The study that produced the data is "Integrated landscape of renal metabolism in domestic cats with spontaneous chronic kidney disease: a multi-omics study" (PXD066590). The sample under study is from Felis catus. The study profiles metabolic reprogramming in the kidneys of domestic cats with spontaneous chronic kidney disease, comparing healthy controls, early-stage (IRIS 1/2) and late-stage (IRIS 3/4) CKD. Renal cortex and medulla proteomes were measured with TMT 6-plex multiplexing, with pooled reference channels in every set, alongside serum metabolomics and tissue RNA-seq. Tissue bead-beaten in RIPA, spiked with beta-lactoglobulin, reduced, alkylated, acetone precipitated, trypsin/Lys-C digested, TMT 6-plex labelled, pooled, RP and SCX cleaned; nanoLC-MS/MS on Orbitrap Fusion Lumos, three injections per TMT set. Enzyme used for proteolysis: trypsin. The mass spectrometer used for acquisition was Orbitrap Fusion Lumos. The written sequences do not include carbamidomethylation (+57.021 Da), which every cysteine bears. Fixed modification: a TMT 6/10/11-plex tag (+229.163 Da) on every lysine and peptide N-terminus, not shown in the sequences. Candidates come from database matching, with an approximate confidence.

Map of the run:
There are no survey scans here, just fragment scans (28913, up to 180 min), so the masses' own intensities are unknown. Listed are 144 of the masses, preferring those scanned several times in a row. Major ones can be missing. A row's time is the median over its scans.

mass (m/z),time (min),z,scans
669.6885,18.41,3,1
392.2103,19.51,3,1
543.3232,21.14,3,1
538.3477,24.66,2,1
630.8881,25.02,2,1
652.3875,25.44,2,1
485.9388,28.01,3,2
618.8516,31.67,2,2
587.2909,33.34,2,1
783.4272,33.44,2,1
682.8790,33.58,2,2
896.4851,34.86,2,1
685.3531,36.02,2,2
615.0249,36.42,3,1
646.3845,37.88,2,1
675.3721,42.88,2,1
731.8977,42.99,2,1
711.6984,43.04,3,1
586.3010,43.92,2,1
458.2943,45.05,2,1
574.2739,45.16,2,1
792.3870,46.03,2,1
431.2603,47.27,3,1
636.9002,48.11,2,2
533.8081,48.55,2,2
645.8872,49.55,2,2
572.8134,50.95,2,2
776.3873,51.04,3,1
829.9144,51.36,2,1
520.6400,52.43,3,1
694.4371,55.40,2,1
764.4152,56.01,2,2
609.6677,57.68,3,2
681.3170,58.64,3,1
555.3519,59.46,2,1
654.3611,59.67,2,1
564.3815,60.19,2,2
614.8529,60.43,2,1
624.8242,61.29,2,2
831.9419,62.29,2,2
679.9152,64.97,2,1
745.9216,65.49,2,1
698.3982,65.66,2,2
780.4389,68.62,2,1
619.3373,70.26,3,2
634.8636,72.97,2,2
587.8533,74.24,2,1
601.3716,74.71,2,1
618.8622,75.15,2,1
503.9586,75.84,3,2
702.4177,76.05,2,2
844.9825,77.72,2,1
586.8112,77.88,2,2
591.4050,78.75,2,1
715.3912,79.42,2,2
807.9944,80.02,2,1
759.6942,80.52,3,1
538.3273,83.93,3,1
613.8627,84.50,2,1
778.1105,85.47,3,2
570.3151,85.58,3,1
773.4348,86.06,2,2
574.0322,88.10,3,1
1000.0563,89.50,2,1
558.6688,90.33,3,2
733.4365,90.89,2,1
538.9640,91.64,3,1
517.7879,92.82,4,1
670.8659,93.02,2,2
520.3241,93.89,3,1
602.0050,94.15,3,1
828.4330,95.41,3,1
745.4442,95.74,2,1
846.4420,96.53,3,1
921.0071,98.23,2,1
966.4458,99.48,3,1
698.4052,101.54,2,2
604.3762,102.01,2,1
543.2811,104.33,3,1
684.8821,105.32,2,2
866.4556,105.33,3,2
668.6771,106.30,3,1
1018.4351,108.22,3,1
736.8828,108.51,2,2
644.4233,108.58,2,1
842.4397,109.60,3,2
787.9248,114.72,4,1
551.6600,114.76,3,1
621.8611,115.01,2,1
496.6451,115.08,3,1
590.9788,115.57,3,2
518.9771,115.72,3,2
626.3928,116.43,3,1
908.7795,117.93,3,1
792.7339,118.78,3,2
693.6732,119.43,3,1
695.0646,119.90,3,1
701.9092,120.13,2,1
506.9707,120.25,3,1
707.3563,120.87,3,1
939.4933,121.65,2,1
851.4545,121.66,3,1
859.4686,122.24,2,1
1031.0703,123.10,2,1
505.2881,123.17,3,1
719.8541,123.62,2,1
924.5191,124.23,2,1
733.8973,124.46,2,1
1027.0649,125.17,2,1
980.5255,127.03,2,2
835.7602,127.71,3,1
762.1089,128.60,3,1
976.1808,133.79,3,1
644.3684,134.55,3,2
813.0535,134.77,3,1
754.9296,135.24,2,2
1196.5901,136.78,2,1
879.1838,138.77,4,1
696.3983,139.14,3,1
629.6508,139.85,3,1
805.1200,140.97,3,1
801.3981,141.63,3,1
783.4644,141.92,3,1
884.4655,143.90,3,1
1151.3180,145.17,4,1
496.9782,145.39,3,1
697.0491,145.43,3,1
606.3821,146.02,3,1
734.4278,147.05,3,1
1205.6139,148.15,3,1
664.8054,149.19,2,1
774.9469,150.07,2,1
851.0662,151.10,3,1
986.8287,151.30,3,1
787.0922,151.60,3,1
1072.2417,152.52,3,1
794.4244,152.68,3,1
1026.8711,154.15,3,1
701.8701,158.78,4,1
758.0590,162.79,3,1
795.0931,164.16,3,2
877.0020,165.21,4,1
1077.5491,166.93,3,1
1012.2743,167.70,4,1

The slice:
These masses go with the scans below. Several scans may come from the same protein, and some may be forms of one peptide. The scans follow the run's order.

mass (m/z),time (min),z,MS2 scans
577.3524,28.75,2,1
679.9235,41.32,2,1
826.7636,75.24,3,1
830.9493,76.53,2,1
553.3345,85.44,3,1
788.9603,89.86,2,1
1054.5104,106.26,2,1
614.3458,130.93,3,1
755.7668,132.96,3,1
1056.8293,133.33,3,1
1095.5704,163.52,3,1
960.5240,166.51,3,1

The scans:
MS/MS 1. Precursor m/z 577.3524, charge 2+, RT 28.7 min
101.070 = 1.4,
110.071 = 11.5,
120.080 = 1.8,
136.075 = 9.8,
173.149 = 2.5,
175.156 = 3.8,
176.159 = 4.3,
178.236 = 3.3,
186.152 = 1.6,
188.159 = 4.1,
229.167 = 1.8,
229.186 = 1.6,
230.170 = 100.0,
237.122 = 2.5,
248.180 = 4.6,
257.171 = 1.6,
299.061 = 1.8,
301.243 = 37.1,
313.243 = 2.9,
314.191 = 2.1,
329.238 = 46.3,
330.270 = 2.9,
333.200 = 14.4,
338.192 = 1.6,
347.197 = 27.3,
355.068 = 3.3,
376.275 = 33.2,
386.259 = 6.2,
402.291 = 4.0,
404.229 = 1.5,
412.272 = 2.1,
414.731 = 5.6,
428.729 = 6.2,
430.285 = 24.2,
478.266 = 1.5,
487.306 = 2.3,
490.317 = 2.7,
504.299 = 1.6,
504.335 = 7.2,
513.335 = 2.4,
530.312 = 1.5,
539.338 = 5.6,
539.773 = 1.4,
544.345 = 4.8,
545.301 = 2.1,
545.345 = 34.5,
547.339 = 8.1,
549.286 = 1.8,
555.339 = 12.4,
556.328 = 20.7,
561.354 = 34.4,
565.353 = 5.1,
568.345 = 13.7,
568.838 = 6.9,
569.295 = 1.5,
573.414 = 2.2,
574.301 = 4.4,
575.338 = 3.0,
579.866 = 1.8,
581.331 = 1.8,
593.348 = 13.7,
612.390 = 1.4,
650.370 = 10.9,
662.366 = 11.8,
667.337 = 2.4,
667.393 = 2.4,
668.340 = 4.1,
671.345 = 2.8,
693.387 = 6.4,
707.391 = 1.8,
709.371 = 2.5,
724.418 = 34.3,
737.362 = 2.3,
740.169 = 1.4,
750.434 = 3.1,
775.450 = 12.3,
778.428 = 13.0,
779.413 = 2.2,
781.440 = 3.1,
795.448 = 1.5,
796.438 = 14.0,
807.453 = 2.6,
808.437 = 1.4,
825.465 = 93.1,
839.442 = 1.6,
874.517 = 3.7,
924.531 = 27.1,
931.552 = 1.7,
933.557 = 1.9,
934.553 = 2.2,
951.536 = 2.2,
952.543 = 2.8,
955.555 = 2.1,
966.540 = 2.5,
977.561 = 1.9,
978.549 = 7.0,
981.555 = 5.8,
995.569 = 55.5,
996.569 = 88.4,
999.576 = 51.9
Top candidate: VTGYAGK
Estimated confidence: 0.95
Assignments:
230.170 → tag ion
825.465 → y6
329.238 → b1
301.243 → a1
724.418 → y5
376.275 → y1
430.285 → b2
568.345 → prec-18^2+
778.428 → b6
650.370 → b4
136.075 → imm. Y
504.335 → y3
568.838 → prec-17^2+
402.291 → a2
750.434 → a6
807.453 → y6-18
667.393 → y4
487.306 → b3
412.272 → b2-18
707.391 → y5-17
404.229 → y6-18^2+
808.437 → y6-17

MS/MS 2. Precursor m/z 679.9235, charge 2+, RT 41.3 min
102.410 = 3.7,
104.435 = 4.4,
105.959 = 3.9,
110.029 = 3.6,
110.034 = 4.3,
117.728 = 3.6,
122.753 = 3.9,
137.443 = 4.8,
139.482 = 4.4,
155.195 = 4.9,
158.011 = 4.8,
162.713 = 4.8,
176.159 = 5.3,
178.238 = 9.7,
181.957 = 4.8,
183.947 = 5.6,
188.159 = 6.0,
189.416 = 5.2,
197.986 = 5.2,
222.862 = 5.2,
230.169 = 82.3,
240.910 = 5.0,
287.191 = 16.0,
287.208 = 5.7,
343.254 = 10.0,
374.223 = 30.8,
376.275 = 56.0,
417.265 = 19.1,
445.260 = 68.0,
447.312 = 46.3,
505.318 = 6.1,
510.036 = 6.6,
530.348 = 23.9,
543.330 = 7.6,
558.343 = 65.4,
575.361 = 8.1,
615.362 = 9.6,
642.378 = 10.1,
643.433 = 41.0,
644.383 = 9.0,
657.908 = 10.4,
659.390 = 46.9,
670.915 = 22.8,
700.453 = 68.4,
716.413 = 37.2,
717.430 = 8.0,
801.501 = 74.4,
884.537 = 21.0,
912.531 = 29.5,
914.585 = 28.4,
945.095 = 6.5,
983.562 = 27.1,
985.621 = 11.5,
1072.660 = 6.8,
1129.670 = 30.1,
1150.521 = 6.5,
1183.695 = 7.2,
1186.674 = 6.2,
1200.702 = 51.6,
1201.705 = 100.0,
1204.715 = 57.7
Top candidate: GSAITGPVAK
Estimated confidence: 0.99
Assignments:
230.169 → tag ion
801.501 → y6
700.453 → y5
445.260 → b3
558.343 → b4
376.275 → y1
659.390 → b5
447.312 → y2
643.433 → y4
716.413 → b6
374.223 → b2
912.531 → b8
914.585 → y7
983.562 → b9
530.348 → a4
670.915 → prec-18^2+
884.537 → a8
417.265 → a3
287.191 → b1
985.621 → y8
1072.660 → y9

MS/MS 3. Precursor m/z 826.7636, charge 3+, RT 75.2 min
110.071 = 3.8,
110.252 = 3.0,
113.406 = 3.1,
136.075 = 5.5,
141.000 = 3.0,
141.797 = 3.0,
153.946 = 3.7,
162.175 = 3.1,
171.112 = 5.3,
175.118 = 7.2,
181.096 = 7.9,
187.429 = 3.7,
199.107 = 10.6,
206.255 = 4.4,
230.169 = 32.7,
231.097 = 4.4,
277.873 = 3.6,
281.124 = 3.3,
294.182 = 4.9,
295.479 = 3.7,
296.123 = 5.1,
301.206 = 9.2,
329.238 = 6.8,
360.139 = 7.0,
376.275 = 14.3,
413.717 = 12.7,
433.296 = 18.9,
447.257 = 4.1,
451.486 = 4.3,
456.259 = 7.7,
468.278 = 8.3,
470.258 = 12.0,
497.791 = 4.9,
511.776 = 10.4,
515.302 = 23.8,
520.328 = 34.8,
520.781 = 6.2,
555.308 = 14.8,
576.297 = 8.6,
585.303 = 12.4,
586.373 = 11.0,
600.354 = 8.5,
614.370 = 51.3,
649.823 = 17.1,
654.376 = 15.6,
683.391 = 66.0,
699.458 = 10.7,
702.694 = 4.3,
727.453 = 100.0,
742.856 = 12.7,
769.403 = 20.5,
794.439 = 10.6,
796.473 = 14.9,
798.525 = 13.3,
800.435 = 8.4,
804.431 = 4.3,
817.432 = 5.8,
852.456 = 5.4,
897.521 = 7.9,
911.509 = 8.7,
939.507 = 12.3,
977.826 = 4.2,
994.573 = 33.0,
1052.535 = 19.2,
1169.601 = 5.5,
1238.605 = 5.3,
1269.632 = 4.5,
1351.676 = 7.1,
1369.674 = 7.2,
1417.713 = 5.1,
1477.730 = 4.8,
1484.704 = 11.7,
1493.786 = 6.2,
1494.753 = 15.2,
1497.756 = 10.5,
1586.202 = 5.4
Top candidate: THSVN[Deamidated]GITEEADPTIYSGK
Estimated confidence: 0.99
Assignments:
683.391 → y4
520.328 → y3
994.573 → y7
230.169 → tag ion
769.403 → b5
433.296 → y2
649.823 → b10^2+
654.376 → b4
796.473 → y5
555.308 → b3
376.275 → y1
742.856 → b12^2+
413.717 → b6^2+
585.303 → b9^2+
939.507 → b7
470.258 → b7^2+
1484.704 → b12
199.107 → PT internal
511.776 → b8-18^2+
911.509 → a7
576.297 → b9-18^2+
468.278 → b2
897.521 → y6
181.096 → PT-18 internal
1369.674 → b11
1351.676 → b11-18
360.139 → TEE internal
520.781 → b8^2+
1169.601 → b9
136.075 → imm. Y
171.112 → GI internal
497.791 → y7^2+
231.097 → TE internal
110.071 → imm. H

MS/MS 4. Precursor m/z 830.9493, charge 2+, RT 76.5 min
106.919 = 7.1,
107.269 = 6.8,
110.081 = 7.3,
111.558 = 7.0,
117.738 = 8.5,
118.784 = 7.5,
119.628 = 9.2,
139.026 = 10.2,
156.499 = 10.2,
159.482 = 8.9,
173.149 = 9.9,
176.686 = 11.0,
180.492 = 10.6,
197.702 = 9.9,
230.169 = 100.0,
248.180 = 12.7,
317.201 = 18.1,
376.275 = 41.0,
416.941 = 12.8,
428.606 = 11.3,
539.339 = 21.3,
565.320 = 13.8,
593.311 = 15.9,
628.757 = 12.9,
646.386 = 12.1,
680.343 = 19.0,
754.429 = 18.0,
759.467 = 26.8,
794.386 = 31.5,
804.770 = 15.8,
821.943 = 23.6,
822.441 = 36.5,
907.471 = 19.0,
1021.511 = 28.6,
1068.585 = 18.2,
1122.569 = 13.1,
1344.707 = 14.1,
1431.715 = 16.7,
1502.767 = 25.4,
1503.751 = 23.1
Top candidate: SFESNLNTYK
Estimated confidence: 0.99
Assignments:
230.169 → tag ion
376.275 → y1
822.441 → prec-17^2+
794.386 → b5
1021.511 → b7
821.943 → prec-18^2+
539.339 → y2
680.343 → b4
907.471 → b6
1068.585 → y7
317.201 → b1
754.429 → y4
593.311 → b3
1344.707 → y9
565.320 → a3
1122.569 → b8

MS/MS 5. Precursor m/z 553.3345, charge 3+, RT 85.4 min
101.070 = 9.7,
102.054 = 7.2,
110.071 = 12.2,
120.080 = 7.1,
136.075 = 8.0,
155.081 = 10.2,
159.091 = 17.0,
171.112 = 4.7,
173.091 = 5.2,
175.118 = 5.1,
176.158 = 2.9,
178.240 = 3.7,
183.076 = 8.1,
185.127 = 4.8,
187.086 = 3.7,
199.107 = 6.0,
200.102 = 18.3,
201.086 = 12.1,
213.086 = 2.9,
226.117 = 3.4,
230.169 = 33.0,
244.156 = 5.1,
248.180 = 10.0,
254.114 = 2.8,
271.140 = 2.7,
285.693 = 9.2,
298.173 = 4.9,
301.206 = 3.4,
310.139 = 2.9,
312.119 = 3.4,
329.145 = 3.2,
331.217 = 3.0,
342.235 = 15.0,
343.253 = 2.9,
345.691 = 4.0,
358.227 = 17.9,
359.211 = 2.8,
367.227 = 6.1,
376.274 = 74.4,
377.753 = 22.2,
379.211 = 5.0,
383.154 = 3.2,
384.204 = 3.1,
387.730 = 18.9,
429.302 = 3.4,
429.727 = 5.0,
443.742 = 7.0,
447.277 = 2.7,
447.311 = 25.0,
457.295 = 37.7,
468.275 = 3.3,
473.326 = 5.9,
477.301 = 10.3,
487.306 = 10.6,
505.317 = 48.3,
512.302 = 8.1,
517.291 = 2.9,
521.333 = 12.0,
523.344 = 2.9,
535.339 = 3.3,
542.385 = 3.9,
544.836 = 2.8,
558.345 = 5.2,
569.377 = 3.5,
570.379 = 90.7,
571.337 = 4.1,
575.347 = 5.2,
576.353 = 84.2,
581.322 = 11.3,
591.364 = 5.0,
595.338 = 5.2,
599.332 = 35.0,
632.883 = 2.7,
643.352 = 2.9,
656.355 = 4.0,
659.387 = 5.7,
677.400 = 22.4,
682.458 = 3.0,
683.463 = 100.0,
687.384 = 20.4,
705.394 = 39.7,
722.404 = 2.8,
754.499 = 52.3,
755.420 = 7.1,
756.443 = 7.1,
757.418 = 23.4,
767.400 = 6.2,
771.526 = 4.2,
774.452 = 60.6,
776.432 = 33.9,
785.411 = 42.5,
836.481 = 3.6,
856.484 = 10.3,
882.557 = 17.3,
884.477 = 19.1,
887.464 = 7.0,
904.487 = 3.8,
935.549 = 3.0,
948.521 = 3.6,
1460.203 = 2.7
Top candidate: QVLLAQAEAEK
Estimated confidence: 0.99
Assignments:
683.463 → b4
570.379 → b3
576.353 → y3
376.274 → y1
754.499 → b5
505.317 → y2
705.394 → y4
457.295 → b2
776.432 → y5
230.169 → tag ion
687.384 → y4-18
200.102 → AQ internal
358.227 → b1
882.557 → b6
201.086 → AE internal
487.306 → y2-18
101.070 → imm. Q
183.076 → AE-18 internal
102.054 → imm. E
443.742 → y6-18^2+
887.464 → y6-17
173.091 → AE-28 internal
558.345 → y3-18
244.156 → y2-18^2+
185.127 → LA internal
542.385 → a3
904.487 → y6
429.302 → a2
329.145 → QAE internal
271.140 → AQA internal

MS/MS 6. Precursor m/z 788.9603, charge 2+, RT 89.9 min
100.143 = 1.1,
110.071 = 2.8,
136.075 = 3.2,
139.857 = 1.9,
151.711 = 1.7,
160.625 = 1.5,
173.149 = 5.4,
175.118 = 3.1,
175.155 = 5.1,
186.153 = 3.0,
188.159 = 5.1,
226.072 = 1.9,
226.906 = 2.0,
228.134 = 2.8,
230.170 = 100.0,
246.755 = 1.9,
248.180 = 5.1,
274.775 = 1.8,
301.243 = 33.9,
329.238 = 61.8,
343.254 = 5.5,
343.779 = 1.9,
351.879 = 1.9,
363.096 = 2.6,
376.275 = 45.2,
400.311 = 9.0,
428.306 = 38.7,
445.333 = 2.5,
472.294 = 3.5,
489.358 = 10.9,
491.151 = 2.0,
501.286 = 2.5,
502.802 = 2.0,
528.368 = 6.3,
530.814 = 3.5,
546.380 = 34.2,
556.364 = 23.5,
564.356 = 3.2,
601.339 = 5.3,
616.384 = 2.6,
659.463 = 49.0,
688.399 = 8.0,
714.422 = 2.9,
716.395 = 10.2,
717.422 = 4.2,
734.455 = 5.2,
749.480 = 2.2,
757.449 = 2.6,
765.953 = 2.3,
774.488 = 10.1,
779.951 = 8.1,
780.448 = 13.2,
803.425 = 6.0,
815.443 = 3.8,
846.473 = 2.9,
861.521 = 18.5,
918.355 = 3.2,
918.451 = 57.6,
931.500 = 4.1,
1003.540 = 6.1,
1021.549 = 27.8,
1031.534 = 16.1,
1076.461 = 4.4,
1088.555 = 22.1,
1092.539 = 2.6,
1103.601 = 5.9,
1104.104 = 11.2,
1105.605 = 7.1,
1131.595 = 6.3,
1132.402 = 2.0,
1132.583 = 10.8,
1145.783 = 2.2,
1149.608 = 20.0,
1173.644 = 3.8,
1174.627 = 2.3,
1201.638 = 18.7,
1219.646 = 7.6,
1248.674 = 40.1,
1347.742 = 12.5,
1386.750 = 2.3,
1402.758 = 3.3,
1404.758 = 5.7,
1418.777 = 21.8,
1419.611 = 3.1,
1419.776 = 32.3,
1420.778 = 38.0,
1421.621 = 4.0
Top candidate: VVQCSDLGLK
Estimated confidence: 0.99
Assignments:
230.170 → tag ion
329.238 → b1
918.451 → b6
659.463 → y4
376.275 → y1
1248.674 → y9
428.306 → b2
546.380 → y3
301.243 → a1
1021.549 → y7
556.364 → b3
1088.555 → b8
1149.608 → y8
1201.638 → b9
861.521 → y6
1031.534 → b7
780.448 → prec-17^2+
489.358 → y2
1132.583 → y8-17
716.395 → b4
774.488 → y5
400.311 → a2
779.951 → prec-18^2+
688.399 → a4
528.368 → a3
1131.595 → y8-18
1003.540 → y7-18
803.425 → b5
1173.644 → a9
228.134 → VQ internal
363.096 → CSD internal
491.151 → QCSD internal

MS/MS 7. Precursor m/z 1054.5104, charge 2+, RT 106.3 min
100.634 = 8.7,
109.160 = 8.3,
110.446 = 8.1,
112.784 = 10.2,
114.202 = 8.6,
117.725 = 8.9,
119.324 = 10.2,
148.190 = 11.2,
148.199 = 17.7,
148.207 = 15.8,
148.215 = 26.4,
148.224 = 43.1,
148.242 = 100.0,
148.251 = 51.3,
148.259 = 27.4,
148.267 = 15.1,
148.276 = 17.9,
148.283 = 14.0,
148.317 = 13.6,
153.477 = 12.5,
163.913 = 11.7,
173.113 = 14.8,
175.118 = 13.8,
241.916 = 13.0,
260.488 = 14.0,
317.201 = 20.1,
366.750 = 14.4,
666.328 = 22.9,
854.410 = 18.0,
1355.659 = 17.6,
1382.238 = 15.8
Top candidate: SAYDSTIETMNYSQIR
Estimated confidence: 0.90
Assignments:
666.328 → b4
317.201 → b1
854.410 → b6
1355.659 → y11
175.118 → y1

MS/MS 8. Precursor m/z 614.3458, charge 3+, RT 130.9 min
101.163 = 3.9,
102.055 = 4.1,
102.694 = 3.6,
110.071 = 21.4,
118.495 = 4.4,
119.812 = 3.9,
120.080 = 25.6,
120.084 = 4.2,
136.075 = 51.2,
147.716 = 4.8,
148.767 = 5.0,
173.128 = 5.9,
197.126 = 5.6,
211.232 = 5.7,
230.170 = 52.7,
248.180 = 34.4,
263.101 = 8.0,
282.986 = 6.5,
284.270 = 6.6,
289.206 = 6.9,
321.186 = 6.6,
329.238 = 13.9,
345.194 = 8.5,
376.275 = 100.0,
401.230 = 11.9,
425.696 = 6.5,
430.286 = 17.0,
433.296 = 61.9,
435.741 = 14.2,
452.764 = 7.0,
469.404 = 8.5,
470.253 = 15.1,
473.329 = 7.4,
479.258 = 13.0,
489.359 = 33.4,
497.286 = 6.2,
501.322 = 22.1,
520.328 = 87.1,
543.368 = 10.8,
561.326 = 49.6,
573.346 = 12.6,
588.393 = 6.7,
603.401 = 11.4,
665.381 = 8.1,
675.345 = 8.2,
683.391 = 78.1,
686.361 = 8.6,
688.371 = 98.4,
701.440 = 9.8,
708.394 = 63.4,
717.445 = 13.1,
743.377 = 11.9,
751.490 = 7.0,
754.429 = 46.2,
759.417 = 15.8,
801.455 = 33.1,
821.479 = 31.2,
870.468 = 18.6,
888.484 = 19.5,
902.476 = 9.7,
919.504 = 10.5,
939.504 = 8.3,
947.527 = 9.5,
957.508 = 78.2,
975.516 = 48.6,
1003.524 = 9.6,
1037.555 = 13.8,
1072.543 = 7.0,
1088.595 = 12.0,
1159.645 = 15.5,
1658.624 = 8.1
Top candidate: VTMFLTDSNNIK
Estimated confidence: 0.99
Assignments:
376.275 → y1
708.394 → b4
230.170 → tag ion
561.326 → b3
489.359 → y2
821.479 → b5
120.080 → imm. F
430.286 → b2
329.238 → b1
1037.555 → b7
717.445 → y4
603.401 → y3
919.504 → y6
902.476 → y6-17
1003.524 → y7-17

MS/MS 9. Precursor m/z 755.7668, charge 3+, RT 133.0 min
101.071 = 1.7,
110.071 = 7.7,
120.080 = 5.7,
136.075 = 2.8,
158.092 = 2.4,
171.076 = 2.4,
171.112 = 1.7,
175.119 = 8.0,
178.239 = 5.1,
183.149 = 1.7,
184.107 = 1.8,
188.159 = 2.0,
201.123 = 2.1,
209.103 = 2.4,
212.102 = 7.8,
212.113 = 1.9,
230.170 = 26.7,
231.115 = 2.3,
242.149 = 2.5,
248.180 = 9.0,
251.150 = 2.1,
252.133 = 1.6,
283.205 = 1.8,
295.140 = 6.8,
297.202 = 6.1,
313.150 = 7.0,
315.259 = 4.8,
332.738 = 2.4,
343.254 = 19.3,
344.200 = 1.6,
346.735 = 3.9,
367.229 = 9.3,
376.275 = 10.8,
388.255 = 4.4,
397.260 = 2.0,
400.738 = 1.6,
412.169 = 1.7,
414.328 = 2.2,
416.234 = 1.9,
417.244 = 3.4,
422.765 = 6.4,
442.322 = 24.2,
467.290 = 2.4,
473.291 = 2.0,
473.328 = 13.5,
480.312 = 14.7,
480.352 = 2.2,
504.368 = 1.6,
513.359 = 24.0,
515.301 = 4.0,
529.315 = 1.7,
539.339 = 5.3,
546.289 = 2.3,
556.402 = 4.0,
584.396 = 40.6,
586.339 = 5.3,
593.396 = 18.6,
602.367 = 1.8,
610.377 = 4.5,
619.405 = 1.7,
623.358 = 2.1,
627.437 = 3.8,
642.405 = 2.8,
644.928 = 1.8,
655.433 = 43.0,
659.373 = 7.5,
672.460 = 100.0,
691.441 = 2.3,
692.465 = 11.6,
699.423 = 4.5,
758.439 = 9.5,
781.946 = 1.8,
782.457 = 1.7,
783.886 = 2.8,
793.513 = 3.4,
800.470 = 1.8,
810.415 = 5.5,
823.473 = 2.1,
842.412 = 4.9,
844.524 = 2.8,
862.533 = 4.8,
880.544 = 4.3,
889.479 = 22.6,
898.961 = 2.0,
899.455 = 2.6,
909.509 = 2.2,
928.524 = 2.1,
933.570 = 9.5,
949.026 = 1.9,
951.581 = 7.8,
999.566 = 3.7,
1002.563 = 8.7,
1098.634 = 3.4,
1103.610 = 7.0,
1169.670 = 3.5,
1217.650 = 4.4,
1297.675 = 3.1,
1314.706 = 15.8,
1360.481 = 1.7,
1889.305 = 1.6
Top candidate: HILVTSAPNTIMVLELER
Estimated confidence: 0.99
Assignments:
230.170 → tag ion
889.479 → y7
593.396 → b3
1314.706 → y11
480.312 → b2
692.465 → b4
758.439 → y6
933.570 → b7-18
367.229 → b1
1002.563 → y8
175.119 → y1
951.581 → b7
110.071 → imm. H
659.373 → y5
1103.610 → y9
313.150 → PNT internal
295.140 → PNT-18 internal
297.202 → b3^2+
862.533 → b6-18
388.255 → b5-18^2+
1217.650 → y10
880.544 → b6
346.735 → b4^2+
793.513 → b5
417.244 → y3
1297.675 → y11-17
467.290 → b7-18^2+
158.092 → y1-17
546.289 → y4
623.358 → b10-18^2+
397.260 → b5^2+
344.200 → IMV internal

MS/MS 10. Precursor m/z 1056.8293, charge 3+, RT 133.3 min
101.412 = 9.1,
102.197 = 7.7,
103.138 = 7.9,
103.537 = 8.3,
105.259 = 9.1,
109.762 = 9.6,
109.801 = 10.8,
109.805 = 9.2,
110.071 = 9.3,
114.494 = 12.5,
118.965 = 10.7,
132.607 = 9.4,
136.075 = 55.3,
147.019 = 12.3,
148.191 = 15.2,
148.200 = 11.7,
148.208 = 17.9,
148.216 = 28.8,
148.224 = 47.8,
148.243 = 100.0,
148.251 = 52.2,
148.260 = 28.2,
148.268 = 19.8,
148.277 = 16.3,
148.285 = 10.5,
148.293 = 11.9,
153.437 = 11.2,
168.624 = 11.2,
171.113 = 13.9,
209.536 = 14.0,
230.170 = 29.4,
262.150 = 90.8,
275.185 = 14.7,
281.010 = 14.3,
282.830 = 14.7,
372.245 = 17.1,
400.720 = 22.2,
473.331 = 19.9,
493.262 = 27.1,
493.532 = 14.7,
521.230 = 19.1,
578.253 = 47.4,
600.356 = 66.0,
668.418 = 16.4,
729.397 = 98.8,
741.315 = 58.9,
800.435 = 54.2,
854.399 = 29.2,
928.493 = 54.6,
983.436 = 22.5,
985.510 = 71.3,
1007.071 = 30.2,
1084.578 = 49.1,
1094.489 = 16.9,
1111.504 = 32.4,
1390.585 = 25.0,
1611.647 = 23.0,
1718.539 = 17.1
Top candidate: no confident match

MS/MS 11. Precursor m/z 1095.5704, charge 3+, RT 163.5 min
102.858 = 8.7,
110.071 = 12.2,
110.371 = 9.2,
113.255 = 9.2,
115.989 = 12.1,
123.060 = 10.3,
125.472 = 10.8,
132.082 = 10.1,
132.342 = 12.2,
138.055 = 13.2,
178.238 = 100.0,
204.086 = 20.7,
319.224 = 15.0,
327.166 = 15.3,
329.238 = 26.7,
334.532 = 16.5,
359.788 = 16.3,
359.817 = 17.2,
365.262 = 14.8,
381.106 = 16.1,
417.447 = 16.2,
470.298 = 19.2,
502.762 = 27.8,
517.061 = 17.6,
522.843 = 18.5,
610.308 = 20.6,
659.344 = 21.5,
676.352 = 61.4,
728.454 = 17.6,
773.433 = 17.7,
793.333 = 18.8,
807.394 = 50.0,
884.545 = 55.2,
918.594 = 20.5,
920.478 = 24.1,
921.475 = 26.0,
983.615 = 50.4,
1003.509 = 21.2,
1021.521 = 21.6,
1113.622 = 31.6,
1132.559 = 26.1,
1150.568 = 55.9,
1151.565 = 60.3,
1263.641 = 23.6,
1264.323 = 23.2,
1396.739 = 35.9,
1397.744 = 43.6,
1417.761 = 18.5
Top candidate: VMSEMLTELVPTQAEPADVELLQELNR
Estimated confidence: 0.90
Assignments:
676.352 → b4
1151.565 → b8 13C
1150.568 → b8
807.394 → b5
1397.744 → y12 13C
1396.739 → y12
1113.622 → y9
329.238 → b1
1132.559 → b8-18
921.475 → b6 13C
920.478 → b6
1263.641 → b9
1021.521 → b7
659.344 → y5
1003.509 → b7-18
327.166 → PTQ internal

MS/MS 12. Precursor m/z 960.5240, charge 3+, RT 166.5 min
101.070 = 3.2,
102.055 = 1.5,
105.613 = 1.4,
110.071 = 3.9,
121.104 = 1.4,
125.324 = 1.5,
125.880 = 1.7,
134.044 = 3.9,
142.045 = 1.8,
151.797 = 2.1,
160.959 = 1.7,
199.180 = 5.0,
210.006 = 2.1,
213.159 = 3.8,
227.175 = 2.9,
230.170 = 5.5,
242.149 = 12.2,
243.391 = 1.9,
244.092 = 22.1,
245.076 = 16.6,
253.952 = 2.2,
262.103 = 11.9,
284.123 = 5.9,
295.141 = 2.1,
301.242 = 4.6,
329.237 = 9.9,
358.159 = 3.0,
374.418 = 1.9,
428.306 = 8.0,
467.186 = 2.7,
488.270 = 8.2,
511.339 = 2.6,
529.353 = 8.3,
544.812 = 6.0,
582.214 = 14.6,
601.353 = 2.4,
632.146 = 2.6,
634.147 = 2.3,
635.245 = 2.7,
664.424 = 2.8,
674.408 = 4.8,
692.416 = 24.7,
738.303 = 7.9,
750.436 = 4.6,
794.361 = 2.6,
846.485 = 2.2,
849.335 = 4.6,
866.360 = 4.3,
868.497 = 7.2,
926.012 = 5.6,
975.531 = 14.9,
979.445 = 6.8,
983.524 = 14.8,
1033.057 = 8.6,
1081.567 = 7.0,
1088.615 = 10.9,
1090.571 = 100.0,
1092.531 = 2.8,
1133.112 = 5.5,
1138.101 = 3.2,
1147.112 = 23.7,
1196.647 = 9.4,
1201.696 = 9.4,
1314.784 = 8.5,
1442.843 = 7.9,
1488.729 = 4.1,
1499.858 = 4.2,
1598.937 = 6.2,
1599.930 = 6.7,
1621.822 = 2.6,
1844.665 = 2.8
Top candidate: VVTYPGELLLQGVHDDVDIVLLQD
Estimated confidence: 0.99
Assignments:
1090.571 → b18^2+
692.416 → b4
1147.112 → b19^2+
244.092 → y2-18
245.076 → y2-17
975.531 → b7
983.524 → b16^2+
242.149 → LQ internal
262.103 → y2
1088.615 → b8
329.237 → b1
1201.696 → b9
1196.647 → b20^2+
1033.057 → b17^2+
1314.784 → b10
529.353 → b3
488.270 → y4
428.306 → b2
1442.843 → b11
868.497 → b14^2+
1081.567 → b18-18^2+
1599.930 → b13 13C
1598.937 → b13
284.123 → PGE internal
926.012 → b15^2+
230.170 → tag ion
199.180 → LL-28 internal
674.408 → b4-18
301.242 → a1
1499.858 → b12
134.044 → y1
110.071 → imm. H
213.159 → IV internal
1138.101 → b19-18^2+
101.070 → imm. Q
358.159 → y3-17
227.175 → LL internal
664.424 → a4
467.186 → VHDD internal
511.339 → b3-18
846.485 → b6
102.055 → imm. E

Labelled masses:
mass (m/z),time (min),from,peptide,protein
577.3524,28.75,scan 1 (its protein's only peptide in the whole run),VTGYAGK,CLEC2A (rests on one peptide)
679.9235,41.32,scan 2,GSAITGPVAK,RPL23
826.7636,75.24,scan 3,THSVN[Deamidated]GITEEADPTIYSGK,CSDE1
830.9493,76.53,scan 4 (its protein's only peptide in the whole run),SFESNLNTYK,PFKP (rests on one peptide)
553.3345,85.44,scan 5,QVLLAQAEAEK,FLOT2
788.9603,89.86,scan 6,VVQCSDLGLK,ATP2B3
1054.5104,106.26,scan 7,SAYDSTIETMNYSQIR,ACLY
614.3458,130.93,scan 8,VTMFLTDSNNIK,KARS1
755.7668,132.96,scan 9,HILVTSAPNTIMVLELER,GLB1
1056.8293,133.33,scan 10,no label,-
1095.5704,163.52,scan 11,VMSEMLTELVPTQAEPADVELLQELNR,TOM1
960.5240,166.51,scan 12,VVTYPGELLLQGVHDDVDIVLLQD,ABRACL